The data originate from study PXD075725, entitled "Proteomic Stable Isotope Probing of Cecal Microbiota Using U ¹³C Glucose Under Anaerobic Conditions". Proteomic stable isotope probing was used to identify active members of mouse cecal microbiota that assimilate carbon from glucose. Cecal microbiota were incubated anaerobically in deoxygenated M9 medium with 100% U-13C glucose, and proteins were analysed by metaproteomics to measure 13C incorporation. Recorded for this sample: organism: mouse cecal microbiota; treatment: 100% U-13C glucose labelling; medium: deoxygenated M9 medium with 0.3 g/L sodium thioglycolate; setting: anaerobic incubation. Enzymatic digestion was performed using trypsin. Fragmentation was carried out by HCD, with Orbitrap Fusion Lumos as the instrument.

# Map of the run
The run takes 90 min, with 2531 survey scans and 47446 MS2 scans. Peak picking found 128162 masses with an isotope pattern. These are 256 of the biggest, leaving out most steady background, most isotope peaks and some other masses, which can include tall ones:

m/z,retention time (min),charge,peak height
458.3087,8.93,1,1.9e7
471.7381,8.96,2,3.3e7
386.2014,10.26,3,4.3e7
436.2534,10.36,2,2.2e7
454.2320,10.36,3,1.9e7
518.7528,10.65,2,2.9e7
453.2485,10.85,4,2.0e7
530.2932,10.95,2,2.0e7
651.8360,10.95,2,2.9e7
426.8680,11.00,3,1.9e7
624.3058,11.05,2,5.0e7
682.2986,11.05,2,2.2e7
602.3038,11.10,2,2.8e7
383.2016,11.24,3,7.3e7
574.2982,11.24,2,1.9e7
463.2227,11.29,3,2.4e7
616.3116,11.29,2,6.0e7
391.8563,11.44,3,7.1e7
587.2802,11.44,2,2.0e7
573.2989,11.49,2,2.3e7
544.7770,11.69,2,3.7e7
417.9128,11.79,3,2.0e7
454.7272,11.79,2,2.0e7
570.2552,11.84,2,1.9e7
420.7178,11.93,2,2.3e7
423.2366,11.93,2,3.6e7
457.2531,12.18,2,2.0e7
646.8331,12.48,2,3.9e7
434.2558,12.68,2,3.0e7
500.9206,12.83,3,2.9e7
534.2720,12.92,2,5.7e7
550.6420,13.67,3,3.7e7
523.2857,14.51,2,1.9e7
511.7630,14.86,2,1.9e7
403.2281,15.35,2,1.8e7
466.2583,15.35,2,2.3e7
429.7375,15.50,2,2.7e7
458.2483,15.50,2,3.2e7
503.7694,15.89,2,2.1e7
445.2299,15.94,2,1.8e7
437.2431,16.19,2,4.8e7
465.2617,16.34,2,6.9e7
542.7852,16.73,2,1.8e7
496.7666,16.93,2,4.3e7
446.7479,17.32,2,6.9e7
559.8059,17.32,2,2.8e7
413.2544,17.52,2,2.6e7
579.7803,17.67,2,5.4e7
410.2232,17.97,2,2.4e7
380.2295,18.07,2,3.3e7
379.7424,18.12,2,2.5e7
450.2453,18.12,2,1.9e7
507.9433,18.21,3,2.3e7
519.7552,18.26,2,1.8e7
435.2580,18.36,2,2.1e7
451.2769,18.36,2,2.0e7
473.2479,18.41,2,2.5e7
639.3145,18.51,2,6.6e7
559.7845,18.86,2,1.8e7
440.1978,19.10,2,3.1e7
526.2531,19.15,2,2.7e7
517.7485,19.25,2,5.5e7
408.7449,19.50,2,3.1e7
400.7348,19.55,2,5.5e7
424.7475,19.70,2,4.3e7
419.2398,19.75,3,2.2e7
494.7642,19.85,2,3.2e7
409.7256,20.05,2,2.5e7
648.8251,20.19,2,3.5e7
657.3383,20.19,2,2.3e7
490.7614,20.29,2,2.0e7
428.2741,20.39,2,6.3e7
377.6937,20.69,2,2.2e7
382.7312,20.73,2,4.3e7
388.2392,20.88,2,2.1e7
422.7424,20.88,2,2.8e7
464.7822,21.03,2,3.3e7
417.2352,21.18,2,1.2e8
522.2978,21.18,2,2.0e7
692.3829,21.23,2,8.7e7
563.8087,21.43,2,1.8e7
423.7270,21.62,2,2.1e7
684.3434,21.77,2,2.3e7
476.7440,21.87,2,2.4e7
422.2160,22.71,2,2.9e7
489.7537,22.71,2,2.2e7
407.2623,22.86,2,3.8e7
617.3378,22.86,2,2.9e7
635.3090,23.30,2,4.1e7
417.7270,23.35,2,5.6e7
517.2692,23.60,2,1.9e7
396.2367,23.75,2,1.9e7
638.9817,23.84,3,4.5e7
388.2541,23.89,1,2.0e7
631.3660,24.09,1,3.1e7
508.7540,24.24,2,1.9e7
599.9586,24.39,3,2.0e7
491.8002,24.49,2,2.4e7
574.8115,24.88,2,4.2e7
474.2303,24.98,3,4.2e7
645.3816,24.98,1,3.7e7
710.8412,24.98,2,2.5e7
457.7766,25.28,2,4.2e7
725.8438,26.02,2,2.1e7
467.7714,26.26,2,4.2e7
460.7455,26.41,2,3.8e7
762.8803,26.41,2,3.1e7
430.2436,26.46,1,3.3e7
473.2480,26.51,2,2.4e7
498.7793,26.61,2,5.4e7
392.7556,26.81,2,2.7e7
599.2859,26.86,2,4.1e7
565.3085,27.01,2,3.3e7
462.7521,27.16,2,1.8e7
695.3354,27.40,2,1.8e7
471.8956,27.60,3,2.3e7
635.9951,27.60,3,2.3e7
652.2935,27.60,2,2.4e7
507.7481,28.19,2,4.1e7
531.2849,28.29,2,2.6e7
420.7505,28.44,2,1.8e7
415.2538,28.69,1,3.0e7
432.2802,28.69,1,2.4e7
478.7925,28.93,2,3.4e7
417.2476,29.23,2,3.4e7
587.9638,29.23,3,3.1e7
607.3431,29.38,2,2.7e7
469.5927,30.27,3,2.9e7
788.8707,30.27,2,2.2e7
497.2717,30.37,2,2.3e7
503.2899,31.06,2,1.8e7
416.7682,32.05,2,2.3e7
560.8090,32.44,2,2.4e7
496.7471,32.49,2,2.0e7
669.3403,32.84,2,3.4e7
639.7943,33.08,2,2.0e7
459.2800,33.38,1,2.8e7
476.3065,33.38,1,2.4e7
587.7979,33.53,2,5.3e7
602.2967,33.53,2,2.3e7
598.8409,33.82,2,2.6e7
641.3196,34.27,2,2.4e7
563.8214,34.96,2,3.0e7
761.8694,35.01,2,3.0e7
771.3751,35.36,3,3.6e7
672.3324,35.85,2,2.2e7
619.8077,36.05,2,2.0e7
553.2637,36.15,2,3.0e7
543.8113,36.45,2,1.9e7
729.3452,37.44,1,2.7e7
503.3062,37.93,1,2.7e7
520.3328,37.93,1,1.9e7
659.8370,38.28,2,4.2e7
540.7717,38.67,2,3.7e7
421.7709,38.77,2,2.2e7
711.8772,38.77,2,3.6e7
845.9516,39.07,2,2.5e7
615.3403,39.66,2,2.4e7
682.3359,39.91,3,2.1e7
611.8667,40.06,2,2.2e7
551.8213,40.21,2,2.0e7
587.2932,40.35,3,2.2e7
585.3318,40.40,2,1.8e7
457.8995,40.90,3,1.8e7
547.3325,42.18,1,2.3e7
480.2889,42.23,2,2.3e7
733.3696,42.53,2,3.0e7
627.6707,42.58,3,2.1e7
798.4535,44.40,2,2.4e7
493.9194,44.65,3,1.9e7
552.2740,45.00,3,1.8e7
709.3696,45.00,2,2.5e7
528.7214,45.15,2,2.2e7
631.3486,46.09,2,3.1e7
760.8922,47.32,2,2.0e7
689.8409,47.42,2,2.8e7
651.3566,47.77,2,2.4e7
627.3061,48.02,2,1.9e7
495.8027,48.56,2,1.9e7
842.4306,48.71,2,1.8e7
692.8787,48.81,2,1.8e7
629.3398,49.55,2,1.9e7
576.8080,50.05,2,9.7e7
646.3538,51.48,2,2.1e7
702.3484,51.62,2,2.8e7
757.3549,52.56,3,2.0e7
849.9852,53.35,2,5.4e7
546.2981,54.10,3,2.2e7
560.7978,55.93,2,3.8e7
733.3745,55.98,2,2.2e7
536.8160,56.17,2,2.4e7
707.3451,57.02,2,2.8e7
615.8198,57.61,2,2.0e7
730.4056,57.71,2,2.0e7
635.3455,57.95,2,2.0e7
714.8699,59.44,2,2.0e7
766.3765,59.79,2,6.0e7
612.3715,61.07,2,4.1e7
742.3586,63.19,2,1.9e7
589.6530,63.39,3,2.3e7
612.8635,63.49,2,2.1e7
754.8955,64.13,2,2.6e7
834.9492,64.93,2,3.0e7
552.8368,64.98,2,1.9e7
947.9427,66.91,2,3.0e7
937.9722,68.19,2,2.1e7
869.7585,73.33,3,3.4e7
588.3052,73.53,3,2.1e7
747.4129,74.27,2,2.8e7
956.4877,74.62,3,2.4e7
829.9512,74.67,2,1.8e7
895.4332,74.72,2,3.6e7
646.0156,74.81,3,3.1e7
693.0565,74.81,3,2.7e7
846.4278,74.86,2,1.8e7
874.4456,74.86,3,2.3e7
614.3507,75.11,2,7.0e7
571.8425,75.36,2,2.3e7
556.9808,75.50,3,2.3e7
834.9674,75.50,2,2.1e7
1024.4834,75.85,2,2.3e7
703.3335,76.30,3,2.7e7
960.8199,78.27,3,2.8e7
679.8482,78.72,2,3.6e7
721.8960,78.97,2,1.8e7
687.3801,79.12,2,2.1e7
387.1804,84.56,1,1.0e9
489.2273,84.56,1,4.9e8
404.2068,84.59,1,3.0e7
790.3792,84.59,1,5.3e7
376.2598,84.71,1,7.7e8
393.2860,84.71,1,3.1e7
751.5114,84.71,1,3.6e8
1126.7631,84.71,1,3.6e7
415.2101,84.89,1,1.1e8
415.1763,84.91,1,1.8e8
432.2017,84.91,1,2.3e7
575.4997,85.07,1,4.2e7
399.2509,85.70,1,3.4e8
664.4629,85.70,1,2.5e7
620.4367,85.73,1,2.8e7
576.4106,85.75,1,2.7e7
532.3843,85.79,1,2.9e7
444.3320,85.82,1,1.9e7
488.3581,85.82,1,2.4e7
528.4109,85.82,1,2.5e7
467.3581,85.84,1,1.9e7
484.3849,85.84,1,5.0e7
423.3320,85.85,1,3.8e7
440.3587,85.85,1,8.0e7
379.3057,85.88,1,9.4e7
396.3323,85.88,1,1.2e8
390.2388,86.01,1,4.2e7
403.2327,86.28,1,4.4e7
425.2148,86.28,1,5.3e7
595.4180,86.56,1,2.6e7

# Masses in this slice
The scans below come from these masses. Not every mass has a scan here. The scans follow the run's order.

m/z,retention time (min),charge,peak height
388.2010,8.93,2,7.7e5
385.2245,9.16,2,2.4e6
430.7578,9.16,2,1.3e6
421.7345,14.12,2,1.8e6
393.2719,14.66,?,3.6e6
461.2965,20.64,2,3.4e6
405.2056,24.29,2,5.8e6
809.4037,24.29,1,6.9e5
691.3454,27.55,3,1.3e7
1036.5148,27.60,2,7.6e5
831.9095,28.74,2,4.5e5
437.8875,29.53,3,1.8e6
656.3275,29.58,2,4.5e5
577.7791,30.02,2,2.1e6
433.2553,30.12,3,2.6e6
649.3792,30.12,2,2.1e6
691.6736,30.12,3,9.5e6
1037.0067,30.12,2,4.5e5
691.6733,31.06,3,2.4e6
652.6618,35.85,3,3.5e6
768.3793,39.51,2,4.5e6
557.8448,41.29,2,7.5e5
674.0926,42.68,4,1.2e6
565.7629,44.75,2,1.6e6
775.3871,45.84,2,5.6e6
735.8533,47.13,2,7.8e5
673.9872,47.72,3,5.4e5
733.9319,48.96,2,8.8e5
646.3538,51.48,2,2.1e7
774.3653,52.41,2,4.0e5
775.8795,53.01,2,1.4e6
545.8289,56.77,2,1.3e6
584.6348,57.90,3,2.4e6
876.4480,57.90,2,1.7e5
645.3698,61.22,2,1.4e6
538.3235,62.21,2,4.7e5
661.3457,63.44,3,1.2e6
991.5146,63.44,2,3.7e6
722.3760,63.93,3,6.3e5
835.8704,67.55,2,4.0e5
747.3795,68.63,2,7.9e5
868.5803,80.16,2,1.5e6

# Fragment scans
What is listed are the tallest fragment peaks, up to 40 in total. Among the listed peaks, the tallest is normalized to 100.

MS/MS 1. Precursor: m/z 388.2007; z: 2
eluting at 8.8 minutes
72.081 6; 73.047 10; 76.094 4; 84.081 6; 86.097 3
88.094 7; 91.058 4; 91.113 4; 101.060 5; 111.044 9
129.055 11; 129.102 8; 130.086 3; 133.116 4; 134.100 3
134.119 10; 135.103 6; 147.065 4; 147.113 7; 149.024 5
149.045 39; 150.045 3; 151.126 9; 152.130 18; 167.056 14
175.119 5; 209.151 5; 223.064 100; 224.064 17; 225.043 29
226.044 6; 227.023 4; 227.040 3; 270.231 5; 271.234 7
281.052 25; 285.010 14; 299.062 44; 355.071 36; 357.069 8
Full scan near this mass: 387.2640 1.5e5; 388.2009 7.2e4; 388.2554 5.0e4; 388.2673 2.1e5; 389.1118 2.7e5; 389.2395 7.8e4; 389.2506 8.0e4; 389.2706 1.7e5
Candidate: unassigned

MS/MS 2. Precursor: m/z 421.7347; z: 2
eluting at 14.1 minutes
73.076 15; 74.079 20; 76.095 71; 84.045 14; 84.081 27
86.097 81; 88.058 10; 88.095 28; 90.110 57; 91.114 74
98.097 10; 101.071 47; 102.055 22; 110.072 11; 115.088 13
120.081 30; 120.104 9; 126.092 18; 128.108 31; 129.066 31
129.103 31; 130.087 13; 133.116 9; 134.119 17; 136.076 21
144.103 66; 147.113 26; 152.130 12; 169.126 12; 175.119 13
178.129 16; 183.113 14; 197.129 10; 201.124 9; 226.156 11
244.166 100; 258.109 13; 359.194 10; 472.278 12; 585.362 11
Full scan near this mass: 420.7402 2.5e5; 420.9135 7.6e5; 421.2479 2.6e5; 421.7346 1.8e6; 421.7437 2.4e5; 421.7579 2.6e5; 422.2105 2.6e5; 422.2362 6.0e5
Candidate: QELPDLK - 65%; else AGEPIEVK - 25%
The fragments do not clearly separate these candidates.
Matched peaks for the first candidate: {"imm. L/I": 86.097, "a1": 101.071, "y1-H2O": 129.103, "imm. K-NH3": 84.081, "y1": 147.113, "imm. E": 102.055, "imm. E-H2O": 84.045, "y1-NH3": 130.087, "b2": 258.109, "y4": 472.278, "y5": 585.362}

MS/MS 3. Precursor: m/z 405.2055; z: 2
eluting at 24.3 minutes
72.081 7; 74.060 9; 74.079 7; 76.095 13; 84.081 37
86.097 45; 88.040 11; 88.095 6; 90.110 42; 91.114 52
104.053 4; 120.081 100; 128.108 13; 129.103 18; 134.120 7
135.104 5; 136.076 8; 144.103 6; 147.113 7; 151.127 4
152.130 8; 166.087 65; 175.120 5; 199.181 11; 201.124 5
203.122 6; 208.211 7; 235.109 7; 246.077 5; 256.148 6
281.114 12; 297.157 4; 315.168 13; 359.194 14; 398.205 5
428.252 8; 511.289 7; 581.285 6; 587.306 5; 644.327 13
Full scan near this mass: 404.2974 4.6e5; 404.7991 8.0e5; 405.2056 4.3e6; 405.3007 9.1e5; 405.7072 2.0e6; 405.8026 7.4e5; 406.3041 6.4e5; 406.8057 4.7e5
Candidate: KADLTDF - 95%
Matched peaks: {"imm. F": 120.081, "y1": 166.087, "imm. L/I": 86.097, "imm. K-NH3": 84.081, "b6": 644.327, "b3": 315.168, "y2": 281.114, "imm. D": 88.040, "imm. T": 74.060, "b4": 428.252, "b5-H2O": 511.289, "b5-H2O^2": 256.148, "b3-H2O": 297.157}

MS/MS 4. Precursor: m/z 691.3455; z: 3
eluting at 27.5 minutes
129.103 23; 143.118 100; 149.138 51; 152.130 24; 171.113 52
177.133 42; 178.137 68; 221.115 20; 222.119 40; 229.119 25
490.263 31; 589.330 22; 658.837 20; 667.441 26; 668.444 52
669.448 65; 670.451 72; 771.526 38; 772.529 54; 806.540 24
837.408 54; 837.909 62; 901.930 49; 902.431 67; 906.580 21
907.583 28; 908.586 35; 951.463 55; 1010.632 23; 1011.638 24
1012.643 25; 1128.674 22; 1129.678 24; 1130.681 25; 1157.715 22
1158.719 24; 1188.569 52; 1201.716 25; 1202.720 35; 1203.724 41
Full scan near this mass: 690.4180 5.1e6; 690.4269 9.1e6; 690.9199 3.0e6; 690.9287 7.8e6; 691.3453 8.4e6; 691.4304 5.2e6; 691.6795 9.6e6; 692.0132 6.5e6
Candidate: AVVENGWKPVDC(cam)QVGQTGK - 90%
Matched peaks: {"a2": 143.118, "y16^2 M+1": 902.431, "y15^2 M+1": 837.909, "y17^2": 951.463, "y15^2": 837.408, "b2": 171.113, "y11": 1188.569, "y16^2": 901.930, "y5": 490.263, "y1-H2O": 129.103, "y6": 589.330, "y12^2": 658.837}

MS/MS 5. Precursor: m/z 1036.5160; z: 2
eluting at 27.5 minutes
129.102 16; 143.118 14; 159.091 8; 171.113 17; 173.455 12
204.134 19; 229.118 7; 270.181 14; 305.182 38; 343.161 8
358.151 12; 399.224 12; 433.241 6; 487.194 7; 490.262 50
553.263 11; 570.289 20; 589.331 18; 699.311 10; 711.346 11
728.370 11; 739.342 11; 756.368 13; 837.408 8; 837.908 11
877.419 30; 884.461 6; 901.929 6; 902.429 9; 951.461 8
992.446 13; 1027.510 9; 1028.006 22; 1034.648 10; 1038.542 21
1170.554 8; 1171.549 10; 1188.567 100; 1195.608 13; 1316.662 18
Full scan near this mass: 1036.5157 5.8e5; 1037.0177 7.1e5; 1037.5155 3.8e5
The same neutral mass as scan 4, at another charge and at about the same time. Shared peaks include that scan's b2, y5, y6, y11, y15^2, y16^2 and y17^2.
Candidate: AVVENGWKPVDC(cam)QVGQTGK - 99%
Matched peaks: {"y11": 1188.567, "y5": 490.262, "y3": 305.182, "y8": 877.419, "precursor-NH3^2": 1028.006, "b6": 570.289, "y2": 204.134, "y6": 589.331, "y12": 1316.662, "b2": 171.113, "y1-H2O": 129.102, "a2": 143.118, "b3": 270.181, "y9": 992.446, "b7": 756.368, "b11": 1195.608, "internal-NGW": 358.151, "b4": 399.224, "a7": 728.370, "b6-NH3": 553.263, "b7-NH3": 739.342, "y15^2 M+1": 837.908, "y11-NH3": 1171.549, "internal-PVDC(cam)QV": 699.311, "y16^2 M+1": 902.429, "precursor-H2O^2": 1027.510, "y15^2": 837.408, "internal-VEN": 343.161, "y17^2": 951.461, "y11-H2O": 1170.554, "imm. W": 159.091, "internal-ENGW": 487.194, "internal-VE": 229.118, "y4": 433.241, "b8": 884.461, "y16^2": 901.929}

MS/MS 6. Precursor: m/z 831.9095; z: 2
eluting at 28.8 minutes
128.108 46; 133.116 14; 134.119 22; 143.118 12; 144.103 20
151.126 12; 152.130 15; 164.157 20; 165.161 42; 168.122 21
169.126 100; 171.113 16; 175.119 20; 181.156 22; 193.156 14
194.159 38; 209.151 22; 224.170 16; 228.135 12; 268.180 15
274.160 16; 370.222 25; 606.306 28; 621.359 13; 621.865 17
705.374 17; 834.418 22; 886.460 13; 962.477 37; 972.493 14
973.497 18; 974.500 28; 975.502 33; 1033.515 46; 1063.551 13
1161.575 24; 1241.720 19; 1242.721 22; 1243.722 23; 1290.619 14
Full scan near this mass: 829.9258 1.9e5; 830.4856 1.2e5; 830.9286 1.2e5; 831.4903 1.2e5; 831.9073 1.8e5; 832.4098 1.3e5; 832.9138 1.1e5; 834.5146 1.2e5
Candidate: VATTEQAQEVC(cam)SAIR - 99%
Matched peaks: {"y9": 1033.515, "y8": 962.477, "y5": 606.306, "y10": 1161.575, "y7": 834.418, "y1": 175.119, "y6": 705.374, "b2": 171.113, "y11": 1290.619, "a2": 143.118}

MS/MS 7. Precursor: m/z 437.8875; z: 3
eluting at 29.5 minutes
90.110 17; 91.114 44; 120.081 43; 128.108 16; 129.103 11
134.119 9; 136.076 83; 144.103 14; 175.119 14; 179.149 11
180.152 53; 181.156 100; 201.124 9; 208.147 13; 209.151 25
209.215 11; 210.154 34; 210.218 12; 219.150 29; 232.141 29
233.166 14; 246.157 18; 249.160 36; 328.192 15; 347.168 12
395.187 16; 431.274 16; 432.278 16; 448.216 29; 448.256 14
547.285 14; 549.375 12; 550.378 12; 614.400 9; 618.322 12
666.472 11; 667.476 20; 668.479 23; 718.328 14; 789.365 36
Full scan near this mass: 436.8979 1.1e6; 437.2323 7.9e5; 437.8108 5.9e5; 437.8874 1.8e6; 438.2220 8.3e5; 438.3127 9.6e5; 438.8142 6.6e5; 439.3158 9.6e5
Candidate: YLFVAGYHDAR - 90%
Matched peaks: {"imm. Y": 136.076, "imm. F": 120.081, "y7": 789.365, "a2": 249.160, "y2": 246.157, "y7^2": 395.187, "y6": 718.328, "y1": 175.119}

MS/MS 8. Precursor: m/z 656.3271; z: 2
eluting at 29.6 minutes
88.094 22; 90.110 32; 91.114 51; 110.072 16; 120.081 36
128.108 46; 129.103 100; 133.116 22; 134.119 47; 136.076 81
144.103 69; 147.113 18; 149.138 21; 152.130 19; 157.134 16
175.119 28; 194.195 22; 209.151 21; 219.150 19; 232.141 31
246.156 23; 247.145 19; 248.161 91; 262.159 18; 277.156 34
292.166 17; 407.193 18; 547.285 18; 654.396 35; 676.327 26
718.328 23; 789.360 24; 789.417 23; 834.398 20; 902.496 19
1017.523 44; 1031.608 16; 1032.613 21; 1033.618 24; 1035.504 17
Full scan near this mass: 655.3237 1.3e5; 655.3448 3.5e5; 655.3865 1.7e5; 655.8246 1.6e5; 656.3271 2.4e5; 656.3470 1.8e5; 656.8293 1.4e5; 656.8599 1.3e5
Same neutral mass as scan 7, in a different charge state and at about the same time. The peaks in common include that scan's y1, y2, y6 and y7.
Candidate: YLFVAGYHDAR - 99%
Matched peaks: {"imm. Y": 136.076, "imm. F": 120.081, "b2": 277.156, "y1": 175.119, "y7": 789.360, "y2": 246.156, "y6": 718.328, "y9": 1035.504, "imm. H": 110.072}

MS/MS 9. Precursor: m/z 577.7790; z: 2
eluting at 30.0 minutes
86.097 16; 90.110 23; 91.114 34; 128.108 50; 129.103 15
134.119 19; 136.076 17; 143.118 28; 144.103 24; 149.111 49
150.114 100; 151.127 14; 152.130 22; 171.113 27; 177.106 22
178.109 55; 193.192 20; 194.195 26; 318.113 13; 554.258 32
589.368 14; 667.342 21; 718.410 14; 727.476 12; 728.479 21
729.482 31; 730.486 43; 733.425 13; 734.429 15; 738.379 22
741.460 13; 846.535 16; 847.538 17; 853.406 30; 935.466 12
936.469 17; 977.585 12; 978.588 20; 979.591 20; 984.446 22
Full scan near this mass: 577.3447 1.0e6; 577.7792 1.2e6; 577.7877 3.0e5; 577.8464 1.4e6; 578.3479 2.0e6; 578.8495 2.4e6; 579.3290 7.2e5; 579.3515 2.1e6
Candidate: VAMDAIYESR - 99%
Matched peaks: {"y4": 554.258, "y7": 853.406, "a2": 143.118, "b2": 171.113, "y8": 984.446, "y6": 738.379, "y5": 667.342, "imm. Y": 136.076, "imm. L/I": 86.097, "internal-AMD": 318.113}

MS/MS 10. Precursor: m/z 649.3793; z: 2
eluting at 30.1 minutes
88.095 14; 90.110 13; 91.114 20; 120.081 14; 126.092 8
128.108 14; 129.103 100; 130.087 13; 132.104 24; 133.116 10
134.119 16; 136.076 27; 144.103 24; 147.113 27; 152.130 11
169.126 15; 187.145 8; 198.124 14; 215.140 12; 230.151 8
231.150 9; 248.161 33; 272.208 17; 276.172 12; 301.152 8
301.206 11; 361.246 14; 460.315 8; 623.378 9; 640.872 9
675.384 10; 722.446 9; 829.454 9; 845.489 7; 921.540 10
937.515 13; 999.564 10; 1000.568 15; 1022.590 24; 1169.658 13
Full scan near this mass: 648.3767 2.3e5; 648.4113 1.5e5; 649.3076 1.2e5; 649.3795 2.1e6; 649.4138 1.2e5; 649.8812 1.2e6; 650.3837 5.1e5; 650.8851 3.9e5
Candidate: KFTAQVYVLTK - 99%
Matched peaks: {"y1-H2O": 129.103, "y2": 248.161, "imm. Y": 136.076, "y1": 147.113, "y9": 1022.590, "imm. F": 120.081, "y3": 361.246, "b8": 937.515, "y1-NH3": 130.087, "y10": 1169.658, "b2": 276.172, "b6": 675.384, "y8": 921.540, "precursor-NH3^2": 640.872, "y5": 623.378, "y6": 722.446, "y4": 460.315, "internal-TAQ": 301.152, "y2-H2O": 230.151}

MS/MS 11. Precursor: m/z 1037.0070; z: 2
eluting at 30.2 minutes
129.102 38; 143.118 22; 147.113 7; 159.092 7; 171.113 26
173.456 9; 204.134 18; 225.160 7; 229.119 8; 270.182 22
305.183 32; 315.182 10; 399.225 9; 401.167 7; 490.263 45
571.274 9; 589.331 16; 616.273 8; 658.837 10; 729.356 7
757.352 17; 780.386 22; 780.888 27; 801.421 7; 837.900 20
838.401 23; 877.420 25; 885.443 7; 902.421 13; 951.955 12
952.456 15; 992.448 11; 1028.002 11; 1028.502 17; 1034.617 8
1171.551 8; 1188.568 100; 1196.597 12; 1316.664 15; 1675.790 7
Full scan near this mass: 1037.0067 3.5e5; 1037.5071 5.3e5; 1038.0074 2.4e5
Relative to scan 5, this peptide measures about 0.98 Da heavier. Recurring here: that scan's y2, y3, y5, y6, y8, y9, y11 and y12. Shifted by that mass, divided by the ion's charge: scan 5's b6 to 571.274, b7 to 757.352, b8 to 885.443, b11 to 1196.597, y15^2 to 837.900.
Candidate: AVVEN(deam)GWKPVDC(cam)QVGQTGK - 98%
Matched peaks: {"y11": 1188.568, "y5": 490.263, "y1-H2O": 129.102, "y3": 305.183, "y14^2 M+1": 780.888, "b2": 171.113, "y8": 877.420, "y15^2 M+1": 838.401, "a2": 143.118, "b3": 270.182, "y14^2": 780.386, "y15^2": 837.900, "y2": 204.134, "b7": 757.352, "precursor-NH3^2": 1028.502, "y6": 589.331, "y17^2 M+1": 952.456, "y12": 1316.664, "y16^2": 902.421, "y17^2": 951.955, "b11": 1196.597, "y9": 992.448, "precursor-H2O^2": 1028.002, "internal-WK": 315.182, "y12^2": 658.837, "b4": 399.225, "b6": 571.274, "y11-NH3": 1171.551, "internal-VE": 229.119, "imm. W": 159.092, "a7": 729.356, "b8": 885.443, "y1": 147.113, "internal-VEN(deam)G": 401.167}

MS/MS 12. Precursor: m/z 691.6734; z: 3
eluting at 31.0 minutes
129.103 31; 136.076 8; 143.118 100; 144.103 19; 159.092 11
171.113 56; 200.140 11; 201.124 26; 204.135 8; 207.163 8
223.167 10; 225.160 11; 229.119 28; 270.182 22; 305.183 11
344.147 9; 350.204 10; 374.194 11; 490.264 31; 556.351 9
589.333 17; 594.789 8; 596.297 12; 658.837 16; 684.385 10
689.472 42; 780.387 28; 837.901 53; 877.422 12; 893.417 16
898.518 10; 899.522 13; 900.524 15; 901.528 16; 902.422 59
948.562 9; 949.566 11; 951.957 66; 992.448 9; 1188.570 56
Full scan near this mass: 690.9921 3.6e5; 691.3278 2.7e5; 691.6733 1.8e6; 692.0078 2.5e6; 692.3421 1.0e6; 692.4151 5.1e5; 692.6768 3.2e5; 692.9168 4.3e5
The same neutral mass as scan 11, in a different charge state. The peaks in common include scan 11's y8, y9, y11, y12^2, y14^2, y15^2, y16^2 and y17^2.
Candidate: AVVEN(deam)GWKPVDC(cam)QVGQTGK - 99%
Matched peaks: {"a2": 143.118, "y17^2": 951.957, "y16^2": 902.422, "y11": 1188.570, "b2": 171.113, "y15^2": 837.901, "y1-H2O": 129.103, "y5": 490.264, "internal-VE": 229.119, "y14^2": 780.387, "internal-VE-CO": 201.124, "b3": 270.182, "y6": 589.333, "y12^2": 658.837, "y16-H2O^2": 893.417, "y8": 877.422, "y3": 305.183, "imm. W": 159.092, "internal-VEN(deam)": 344.147, "y9": 992.448, "y2": 204.135, "y11^2": 594.789}

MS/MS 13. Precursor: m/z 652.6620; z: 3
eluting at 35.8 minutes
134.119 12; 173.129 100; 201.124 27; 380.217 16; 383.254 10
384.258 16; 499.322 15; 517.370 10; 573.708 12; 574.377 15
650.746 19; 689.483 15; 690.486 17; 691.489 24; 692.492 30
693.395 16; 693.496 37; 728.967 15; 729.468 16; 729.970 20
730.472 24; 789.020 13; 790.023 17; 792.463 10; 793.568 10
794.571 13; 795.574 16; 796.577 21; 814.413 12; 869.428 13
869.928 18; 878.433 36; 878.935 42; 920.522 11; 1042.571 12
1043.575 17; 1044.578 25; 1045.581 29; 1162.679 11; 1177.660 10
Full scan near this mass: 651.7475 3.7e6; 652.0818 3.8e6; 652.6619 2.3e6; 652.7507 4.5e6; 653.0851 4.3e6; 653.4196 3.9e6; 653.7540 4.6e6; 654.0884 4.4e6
Candidate: TVENDGYSAVQVGFVDKK - 90%
Matched peaks: {"a2": 173.129, "y16^2 M+1": 878.935, "y16^2": 878.433, "b2": 201.124, "y16-NH3^2": 869.928, "y6": 693.395, "y16-H2O^2": 869.428, "y8": 920.522, "y11": 1177.660, "y7": 792.463}

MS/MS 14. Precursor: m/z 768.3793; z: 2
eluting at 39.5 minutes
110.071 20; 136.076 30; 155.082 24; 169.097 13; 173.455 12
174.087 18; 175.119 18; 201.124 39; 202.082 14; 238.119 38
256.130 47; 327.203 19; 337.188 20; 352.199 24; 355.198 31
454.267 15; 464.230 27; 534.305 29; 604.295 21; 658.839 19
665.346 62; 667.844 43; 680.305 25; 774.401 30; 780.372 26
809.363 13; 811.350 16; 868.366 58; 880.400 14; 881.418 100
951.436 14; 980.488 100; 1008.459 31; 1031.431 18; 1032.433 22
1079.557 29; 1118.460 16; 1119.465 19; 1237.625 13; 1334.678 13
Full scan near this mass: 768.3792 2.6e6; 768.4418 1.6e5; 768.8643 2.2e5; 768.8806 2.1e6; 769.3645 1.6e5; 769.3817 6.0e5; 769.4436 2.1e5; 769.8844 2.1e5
Candidate: NSPGTVVTDMPVYR - 99%
Matched peaks: {"y8": 980.488, "y7": 881.418, "y5": 665.346, "internal-PGT": 256.130, "y12^2": 667.844, "internal-TV": 201.124, "internal-PGT-H2O": 238.119, "internal-PGTV": 355.198, "imm. Y": 136.076, "y4": 534.305, "y9": 1079.557, "y6": 780.372, "internal-PG": 155.082, "y12-H2O^2": 658.839, "a2": 174.087, "y1": 175.119, "internal-PGTVV": 454.267, "b2": 202.082, "y12": 1334.678, "y11": 1237.625}

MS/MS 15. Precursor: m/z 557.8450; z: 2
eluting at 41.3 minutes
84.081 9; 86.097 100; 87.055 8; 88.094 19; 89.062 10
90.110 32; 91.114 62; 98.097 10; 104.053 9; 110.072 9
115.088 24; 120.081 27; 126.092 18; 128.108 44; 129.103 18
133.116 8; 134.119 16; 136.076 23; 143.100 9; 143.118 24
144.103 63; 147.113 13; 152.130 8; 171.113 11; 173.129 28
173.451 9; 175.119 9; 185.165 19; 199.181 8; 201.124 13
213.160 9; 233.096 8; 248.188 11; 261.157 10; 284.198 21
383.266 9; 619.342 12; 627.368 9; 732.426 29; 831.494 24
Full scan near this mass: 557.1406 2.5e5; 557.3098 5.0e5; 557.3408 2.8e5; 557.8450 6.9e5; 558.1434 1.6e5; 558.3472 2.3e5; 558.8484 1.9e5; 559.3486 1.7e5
Candidate: GLIVIQSSIGK - 99%
Matched peaks: {"imm. L/I": 86.097, "y7": 732.426, "a2": 143.118, "y8": 831.494, "b3": 284.198, "y1-H2O": 129.103, "y1": 147.113, "y6": 619.342, "b2": 171.113, "imm. K-NH3": 84.081, "b4": 383.266}

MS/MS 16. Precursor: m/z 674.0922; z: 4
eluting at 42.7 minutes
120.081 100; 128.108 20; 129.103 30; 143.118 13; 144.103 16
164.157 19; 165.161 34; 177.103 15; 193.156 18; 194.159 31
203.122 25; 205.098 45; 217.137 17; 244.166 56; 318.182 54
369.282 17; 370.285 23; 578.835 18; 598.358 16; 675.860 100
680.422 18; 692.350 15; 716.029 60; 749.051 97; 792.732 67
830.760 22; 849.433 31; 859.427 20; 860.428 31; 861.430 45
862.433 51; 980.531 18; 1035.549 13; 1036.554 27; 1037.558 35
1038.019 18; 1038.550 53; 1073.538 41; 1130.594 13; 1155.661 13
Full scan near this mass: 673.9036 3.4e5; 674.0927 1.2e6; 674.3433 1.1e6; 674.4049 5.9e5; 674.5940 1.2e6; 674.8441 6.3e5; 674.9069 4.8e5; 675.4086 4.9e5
Candidate: FGLMVADENDKITEFQEKPKEPK - 90%
Matched peaks: {"imm. F": 120.081, "y19^3": 749.051, "y20^3": 792.732, "y18^3": 716.029, "y2": 244.166, "b3": 318.182, "b2": 205.098, "y18^2": 1073.538, "y22^3": 849.433, "y1-H2O": 129.103, "y17^2": 1038.019, "y5": 598.358, "a2": 177.103, "y17^3": 692.350}

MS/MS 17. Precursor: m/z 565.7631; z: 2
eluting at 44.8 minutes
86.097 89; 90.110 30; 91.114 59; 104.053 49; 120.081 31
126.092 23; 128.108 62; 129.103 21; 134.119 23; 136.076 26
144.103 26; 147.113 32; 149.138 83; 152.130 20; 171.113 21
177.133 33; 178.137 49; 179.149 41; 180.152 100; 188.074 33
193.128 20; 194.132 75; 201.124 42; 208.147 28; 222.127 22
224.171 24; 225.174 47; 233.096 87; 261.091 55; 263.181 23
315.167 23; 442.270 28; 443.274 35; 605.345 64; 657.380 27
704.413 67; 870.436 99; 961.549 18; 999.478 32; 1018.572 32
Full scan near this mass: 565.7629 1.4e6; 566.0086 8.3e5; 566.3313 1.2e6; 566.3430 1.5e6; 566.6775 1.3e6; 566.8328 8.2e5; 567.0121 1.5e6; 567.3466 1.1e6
Candidate: MEGYQDFLK - 90%
Matched peaks: {"y7": 870.436, "imm. L/I": 86.097, "a2": 233.096, "b2": 261.091, "imm. M": 104.053, "y1": 147.113, "y8": 999.478, "imm. F": 120.081, "imm. Y": 136.076, "y1-H2O": 129.103}

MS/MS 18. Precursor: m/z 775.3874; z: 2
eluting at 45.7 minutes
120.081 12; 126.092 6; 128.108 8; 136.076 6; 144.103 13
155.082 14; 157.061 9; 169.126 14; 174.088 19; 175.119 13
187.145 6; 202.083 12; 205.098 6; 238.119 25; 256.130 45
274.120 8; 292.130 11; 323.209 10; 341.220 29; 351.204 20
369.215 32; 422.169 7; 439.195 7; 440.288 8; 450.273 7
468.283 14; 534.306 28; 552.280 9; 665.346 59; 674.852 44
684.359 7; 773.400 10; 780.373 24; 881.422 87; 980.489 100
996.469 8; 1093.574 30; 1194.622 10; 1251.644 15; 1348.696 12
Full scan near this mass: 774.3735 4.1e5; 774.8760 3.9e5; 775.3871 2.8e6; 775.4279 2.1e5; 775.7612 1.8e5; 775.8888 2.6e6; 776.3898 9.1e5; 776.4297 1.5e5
Candidate: no confident match

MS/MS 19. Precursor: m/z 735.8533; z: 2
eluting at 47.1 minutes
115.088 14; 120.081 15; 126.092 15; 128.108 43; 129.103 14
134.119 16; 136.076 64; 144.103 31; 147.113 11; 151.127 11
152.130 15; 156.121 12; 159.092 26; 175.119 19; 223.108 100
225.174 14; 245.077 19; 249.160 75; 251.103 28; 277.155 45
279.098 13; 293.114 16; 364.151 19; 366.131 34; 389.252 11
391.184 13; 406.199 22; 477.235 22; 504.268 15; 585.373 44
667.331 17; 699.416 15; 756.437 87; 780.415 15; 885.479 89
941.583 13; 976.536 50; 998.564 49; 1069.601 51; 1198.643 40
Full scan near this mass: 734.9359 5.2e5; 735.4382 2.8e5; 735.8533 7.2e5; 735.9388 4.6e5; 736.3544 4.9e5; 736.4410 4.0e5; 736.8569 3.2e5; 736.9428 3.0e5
Candidate: SYDEPVLYIDEK - 99%
Matched peaks: {"a2": 223.108, "imm. Y": 136.076, "y8": 976.536, "b3": 366.131, "b2": 251.103, "y5": 667.331, "y4": 504.268, "y6": 780.415, "y1-H2O": 129.103, "y3": 391.184, "y1": 147.113}

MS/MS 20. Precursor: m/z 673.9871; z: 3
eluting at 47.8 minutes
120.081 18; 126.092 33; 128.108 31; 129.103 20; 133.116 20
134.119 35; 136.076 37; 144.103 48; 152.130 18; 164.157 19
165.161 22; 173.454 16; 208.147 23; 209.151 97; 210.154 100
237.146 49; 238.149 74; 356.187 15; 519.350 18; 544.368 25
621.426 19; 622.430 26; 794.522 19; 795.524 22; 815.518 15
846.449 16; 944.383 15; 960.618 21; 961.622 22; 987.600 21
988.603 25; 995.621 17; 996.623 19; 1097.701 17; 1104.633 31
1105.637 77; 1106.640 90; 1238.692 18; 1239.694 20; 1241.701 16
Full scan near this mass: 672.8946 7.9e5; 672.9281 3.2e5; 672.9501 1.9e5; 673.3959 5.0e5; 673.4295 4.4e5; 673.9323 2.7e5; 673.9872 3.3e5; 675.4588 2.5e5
Candidate: KYGMEGDYVAGANIAGFEK - 60%
Matched peaks: {"imm. Y": 136.076, "y1-H2O": 129.103, "imm. F": 120.081, "b8": 944.383}

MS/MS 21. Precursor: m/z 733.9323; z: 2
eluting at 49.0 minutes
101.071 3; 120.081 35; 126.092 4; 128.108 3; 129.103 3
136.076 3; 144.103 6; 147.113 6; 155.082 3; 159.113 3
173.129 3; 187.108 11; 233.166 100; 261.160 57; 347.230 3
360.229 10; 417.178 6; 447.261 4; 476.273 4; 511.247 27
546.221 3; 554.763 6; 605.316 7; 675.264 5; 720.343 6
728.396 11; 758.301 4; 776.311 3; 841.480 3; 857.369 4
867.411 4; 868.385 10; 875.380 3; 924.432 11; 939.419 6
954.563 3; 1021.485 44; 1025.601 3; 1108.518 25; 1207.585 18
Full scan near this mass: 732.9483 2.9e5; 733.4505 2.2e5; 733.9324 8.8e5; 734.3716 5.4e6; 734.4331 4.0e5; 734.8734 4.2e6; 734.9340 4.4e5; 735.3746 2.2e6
Candidate: ISQLALLPQGAVEK - 90%
Matched peaks: {"y7": 728.396, "y1": 147.113, "y8": 841.480, "y10": 1025.601, "a2": 173.129, "imm. Q": 101.071, "y1-H2O": 129.103, "y9": 954.563}

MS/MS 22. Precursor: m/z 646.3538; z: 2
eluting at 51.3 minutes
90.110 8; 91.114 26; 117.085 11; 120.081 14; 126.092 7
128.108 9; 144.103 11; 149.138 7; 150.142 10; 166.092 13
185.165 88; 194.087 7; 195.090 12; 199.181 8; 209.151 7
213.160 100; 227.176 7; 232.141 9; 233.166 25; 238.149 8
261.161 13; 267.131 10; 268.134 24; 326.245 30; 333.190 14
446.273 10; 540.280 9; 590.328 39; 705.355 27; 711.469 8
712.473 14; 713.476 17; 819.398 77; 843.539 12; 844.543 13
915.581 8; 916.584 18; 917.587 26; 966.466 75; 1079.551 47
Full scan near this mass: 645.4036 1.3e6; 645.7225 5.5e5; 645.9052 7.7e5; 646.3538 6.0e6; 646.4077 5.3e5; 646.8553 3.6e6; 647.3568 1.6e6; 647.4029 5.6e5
Candidate: VLLFNDGSITGR - 99%
Matched peaks: {"b2": 213.160, "a2": 185.165, "y8": 819.398, "y9": 966.466, "y10": 1079.551, "y6": 590.328, "b3": 326.245, "y7": 705.355, "internal-LF-CO": 233.166, "imm. F": 120.081, "y3": 333.190, "internal-LF": 261.161, "y4": 446.273, "y2": 232.141, "y10^2": 540.280, "internal-LL-CO": 199.181, "internal-LL": 227.176}

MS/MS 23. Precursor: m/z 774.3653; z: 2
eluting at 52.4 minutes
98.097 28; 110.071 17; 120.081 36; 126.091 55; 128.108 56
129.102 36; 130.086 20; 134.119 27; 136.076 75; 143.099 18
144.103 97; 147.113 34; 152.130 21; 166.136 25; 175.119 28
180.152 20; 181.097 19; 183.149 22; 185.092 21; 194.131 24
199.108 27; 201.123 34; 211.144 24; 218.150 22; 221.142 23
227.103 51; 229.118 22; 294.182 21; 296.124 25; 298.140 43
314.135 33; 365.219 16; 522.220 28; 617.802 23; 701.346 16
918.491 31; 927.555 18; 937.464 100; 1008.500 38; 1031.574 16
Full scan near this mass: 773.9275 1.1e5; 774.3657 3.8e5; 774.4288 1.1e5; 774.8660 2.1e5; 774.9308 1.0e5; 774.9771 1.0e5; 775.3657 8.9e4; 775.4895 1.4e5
Candidate: EPSPEAPMC(cam)ALAFK - 99%
Matched peaks: {"y8": 937.464, "b2": 227.103, "internal-PEA": 298.140, "y9": 1008.500, "y1-H2O": 129.102, "imm. F": 120.081, "y1": 147.113, "b3": 314.135, "b5-H2O": 522.220, "a2": 199.108, "b3-H2O": 296.124, "y11^2": 617.802, "y2": 294.182, "y1-NH3": 130.086, "y3": 365.219}

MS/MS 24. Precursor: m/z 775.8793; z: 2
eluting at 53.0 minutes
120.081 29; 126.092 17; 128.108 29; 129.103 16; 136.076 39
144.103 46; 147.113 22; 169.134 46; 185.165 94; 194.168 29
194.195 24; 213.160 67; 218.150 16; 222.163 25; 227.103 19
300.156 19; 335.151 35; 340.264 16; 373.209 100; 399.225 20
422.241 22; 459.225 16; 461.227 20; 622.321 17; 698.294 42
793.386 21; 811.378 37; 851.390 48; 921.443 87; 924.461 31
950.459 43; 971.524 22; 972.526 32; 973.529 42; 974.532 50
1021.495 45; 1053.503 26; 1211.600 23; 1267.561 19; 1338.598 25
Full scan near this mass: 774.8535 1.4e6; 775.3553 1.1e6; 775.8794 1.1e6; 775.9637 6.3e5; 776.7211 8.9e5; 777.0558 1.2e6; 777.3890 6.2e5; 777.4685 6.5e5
Candidate: VLADMAVNDAEGFAK - 99%
Matched peaks: {"a2": 185.165, "b2": 213.160, "y8": 851.390, "y10": 1021.495, "y9": 950.459, "imm. F": 120.081, "y13": 1338.598, "y4": 422.241, "y1": 147.113, "b4": 399.225, "internal-LAD": 300.156, "y12": 1267.561, "y6": 622.321, "y1-H2O": 129.103, "y2": 218.150}

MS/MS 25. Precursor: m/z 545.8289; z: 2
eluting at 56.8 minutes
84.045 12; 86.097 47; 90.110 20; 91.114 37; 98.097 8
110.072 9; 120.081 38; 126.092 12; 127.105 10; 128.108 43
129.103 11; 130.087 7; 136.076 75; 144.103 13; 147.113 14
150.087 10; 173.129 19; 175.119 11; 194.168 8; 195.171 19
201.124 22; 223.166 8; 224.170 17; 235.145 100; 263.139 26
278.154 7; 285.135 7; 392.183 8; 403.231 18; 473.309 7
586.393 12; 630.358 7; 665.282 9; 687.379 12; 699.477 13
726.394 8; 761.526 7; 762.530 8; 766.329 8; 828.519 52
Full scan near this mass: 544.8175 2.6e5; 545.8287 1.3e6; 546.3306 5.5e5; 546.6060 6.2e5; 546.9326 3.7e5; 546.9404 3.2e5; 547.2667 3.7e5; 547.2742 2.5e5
Candidate: YVEILNVIK - 99%
Matched peaks: {"a2": 235.145, "imm. Y": 136.076, "y7": 828.519, "imm. L/I": 86.097, "b2": 263.139, "y1": 147.113, "y6": 699.477, "y5": 586.393, "imm. E-H2O": 84.045, "y1-H2O": 129.103, "b3": 392.183, "y4": 473.309, "y1-NH3": 130.087}

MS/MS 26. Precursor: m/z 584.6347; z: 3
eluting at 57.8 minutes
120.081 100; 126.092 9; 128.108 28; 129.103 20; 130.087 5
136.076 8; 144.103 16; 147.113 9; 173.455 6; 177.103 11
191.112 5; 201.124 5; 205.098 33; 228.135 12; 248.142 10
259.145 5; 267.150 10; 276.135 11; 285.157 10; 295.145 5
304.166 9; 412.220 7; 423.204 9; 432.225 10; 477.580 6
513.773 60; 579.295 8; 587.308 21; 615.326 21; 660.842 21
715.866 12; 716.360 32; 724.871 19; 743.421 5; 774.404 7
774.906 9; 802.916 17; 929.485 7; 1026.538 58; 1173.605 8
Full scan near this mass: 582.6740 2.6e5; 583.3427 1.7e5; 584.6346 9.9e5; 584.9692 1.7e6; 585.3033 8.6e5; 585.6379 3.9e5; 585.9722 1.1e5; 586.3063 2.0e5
Candidate: FGVQFFPGEKPWGQK - 99%
Matched peaks: {"imm. F": 120.081, "y9^2": 513.773, "y9": 1026.538, "b2": 205.098, "y12-NH3^2": 716.360, "y10^2": 587.308, "y11^2": 660.842, "y5": 615.326, "y1-H2O": 129.103, "y12^2": 724.871, "y14^2": 802.916, "y12-H2O^2": 715.866, "internal-VQ": 228.135, "internal-QF": 276.135, "a2": 177.103, "b4": 432.225, "internal-QF-CO": 248.142, "internal-GVQ": 285.157, "internal-FF-CO": 267.150, "b3": 304.166, "y1": 147.113, "y13^2 M+1": 774.906, "internal-QFF": 423.204, "y10": 1173.605, "b5": 579.295, "y13^2": 774.404, "internal-PGEK": 412.220, "y8": 929.485, "y6": 743.421, "y1-NH3": 130.087, "internal-FF": 295.145}

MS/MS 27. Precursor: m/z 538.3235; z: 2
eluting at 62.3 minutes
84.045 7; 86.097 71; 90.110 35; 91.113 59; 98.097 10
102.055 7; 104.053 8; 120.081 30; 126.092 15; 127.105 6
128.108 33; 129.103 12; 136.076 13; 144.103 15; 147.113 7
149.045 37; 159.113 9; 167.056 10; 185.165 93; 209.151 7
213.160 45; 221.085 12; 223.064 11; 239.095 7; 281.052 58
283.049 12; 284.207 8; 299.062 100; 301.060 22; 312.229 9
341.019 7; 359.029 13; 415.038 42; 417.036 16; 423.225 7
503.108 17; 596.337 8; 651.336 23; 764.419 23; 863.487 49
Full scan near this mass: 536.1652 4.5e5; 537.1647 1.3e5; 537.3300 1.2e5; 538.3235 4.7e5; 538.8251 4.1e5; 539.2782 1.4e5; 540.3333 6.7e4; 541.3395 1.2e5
Candidate: LVVILDFEK - 99%
Matched peaks: {"a2": 185.165, "imm. L/I": 86.097, "y7": 863.487, "b2": 213.160, "imm. F": 120.081, "y6": 764.419, "y5": 651.336, "y1-H2O": 129.103, "b3": 312.229, "y3": 423.225, "imm. E-H2O": 84.045, "imm. E": 102.055, "y1": 147.113}

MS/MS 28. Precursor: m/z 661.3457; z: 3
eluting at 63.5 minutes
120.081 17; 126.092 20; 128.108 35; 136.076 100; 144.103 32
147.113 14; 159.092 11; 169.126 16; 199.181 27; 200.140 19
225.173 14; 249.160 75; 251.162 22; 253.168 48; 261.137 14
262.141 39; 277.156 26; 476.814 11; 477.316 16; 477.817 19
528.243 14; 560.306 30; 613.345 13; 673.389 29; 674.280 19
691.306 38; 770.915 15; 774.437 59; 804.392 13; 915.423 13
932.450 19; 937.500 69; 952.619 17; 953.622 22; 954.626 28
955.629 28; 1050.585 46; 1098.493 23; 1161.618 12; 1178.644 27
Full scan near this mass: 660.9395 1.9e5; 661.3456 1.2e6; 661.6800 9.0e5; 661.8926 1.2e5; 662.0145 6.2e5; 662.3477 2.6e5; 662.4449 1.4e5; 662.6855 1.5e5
Candidate: YIADNNIQLYTINAIDK - 99%
Matched peaks: {"imm. Y": 136.076, "a2": 249.160, "y8": 937.500, "y7": 774.437, "y9": 1050.585, "y2": 262.141, "b6": 691.306, "y5": 560.306, "y6": 673.389, "y10": 1178.644, "b2": 277.156, "b8": 932.450, "b6-NH3": 674.280, "y1": 147.113, "b7": 804.392, "b8-NH3": 915.423, "y10-NH3": 1161.618}

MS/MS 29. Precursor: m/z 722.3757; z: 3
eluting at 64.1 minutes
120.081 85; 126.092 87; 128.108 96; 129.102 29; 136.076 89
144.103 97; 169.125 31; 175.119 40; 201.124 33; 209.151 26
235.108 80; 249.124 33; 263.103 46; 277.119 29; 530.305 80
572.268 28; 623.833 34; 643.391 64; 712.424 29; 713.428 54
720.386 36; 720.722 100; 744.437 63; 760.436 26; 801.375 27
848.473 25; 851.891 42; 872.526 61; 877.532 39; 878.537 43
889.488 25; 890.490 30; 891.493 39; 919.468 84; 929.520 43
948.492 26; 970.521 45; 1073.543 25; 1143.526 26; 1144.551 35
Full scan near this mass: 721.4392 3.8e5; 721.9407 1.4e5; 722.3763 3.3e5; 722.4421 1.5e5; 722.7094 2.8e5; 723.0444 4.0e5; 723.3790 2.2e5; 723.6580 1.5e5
Candidate: FEFRPLEPGYGQTIGNALR - 90%
Matched peaks: {"imm. Y": 136.076, "imm. F": 120.081, "b7": 919.468, "y5": 530.305, "y6": 643.391, "y7": 744.437, "y9": 929.520, "y1": 175.119, "y12^2": 623.833, "a2": 249.124, "b2": 277.119, "b9": 1073.543}

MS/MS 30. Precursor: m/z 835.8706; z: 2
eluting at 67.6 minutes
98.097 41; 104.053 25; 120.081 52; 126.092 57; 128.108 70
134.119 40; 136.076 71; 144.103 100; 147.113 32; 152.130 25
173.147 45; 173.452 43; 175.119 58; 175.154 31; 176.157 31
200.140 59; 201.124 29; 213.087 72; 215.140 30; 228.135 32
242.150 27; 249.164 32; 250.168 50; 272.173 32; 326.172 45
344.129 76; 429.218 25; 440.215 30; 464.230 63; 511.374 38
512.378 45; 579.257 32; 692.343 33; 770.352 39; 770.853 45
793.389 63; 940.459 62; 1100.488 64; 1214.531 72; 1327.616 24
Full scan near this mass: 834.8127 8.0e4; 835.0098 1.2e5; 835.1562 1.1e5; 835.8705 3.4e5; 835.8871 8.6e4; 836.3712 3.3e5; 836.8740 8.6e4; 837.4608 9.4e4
Candidate: MPDLNC(cam)FTLDSAMR - 90%
Matched peaks: {"b3": 344.129, "y10": 1214.531, "y9": 1100.488, "y4": 464.230, "y7": 793.389, "y8": 940.459, "y1": 175.119, "imm. F": 120.081, "internal-PDL": 326.172, "y13^2 M+1": 770.853, "y13^2": 770.352, "y6": 692.343, "y5": 579.257, "internal-PDLN": 440.215, "imm. M": 104.053, "y11": 1327.616}

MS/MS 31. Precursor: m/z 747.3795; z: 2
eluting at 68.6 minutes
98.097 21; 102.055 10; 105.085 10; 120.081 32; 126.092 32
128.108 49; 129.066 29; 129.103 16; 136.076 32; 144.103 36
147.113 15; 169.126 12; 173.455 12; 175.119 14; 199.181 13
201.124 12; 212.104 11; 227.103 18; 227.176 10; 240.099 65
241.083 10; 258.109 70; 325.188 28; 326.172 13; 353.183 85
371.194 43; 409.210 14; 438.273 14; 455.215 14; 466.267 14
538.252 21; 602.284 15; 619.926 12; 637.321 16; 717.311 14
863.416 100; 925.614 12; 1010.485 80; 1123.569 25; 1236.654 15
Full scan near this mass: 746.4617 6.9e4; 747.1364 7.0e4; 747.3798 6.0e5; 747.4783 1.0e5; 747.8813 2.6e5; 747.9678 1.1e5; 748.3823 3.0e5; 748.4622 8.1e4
Candidate: EQLIFPEVEFDK - 99%
Matched peaks: {"y7": 863.416, "b3-H2O": 353.183, "y8": 1010.485, "b2": 258.109, "b2-H2O": 240.099, "b3": 371.194, "imm. F": 120.081, "y9": 1123.569, "y4": 538.252, "internal-PE": 227.103, "y5": 637.321, "y1-H2O": 129.103, "y10": 1236.654, "y1": 147.113, "internal-PEVEF": 602.284, "b4-H2O": 466.267, "y3": 409.210, "internal-PEVEFD": 717.311, "internal-PEVE": 455.215, "internal-PEV": 326.172, "internal-LI-CO": 199.181, "internal-LI": 227.176, "b2-NH3": 241.083, "a1": 102.055}

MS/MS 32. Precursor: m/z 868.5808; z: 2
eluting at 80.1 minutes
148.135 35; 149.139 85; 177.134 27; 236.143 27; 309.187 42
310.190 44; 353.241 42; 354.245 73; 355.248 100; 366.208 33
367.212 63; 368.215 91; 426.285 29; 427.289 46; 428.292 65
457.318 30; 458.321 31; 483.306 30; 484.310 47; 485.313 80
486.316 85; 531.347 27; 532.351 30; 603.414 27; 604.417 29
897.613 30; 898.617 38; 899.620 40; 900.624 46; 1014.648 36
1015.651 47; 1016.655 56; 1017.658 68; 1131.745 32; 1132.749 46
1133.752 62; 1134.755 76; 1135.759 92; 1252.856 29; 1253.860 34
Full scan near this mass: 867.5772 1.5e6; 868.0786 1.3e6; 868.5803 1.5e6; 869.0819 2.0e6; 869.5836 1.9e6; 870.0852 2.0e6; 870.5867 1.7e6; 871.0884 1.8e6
Candidate: unknown

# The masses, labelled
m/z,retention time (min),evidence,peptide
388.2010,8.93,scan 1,unknown
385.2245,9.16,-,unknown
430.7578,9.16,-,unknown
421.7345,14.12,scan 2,QELPDLK (uncertain)
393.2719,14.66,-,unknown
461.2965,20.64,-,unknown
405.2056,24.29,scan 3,KADLTDF
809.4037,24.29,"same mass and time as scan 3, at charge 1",KADLTDF
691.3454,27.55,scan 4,AVVENGWKPVDC(cam)QVGQTGK
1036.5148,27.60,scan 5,AVVENGWKPVDC(cam)QVGQTGK
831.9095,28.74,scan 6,VATTEQAQEVC(cam)SAIR
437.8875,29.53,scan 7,YLFVAGYHDAR
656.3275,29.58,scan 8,YLFVAGYHDAR
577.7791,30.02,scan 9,VAMDAIYESR
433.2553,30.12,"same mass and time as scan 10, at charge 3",KFTAQVYVLTK
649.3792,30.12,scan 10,KFTAQVYVLTK
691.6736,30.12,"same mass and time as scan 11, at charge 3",AVVEN(deam)GWKPVDC(cam)QVGQTGK
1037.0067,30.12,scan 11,AVVEN(deam)GWKPVDC(cam)QVGQTGK
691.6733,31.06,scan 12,AVVEN(deam)GWKPVDC(cam)QVGQTGK
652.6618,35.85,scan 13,TVENDGYSAVQVGFVDKK
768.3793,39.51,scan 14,NSPGTVVTDMPVYR
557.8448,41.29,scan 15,GLIVIQSSIGK
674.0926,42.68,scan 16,FGLMVADENDKITEFQEKPKEPK
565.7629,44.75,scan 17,MEGYQDFLK
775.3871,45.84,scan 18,unknown
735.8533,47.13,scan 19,SYDEPVLYIDEK
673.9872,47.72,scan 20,KYGMEGDYVAGANIAGFEK (uncertain)
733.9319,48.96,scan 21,ISQLALLPQGAVEK
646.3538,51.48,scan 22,VLLFNDGSITGR
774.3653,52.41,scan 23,EPSPEAPMC(cam)ALAFK
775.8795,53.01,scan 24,VLADMAVNDAEGFAK
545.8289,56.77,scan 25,YVEILNVIK
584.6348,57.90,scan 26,FGVQFFPGEKPWGQK
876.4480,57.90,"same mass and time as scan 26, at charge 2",FGVQFFPGEKPWGQK
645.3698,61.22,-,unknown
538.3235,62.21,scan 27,LVVILDFEK
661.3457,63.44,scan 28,YIADNNIQLYTINAIDK
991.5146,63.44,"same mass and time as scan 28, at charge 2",YIADNNIQLYTINAIDK
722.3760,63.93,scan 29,FEFRPLEPGYGQTIGNALR
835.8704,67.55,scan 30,MPDLNC(cam)FTLDSAMR
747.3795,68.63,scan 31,EQLIFPEVEFDK
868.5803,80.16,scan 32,unknown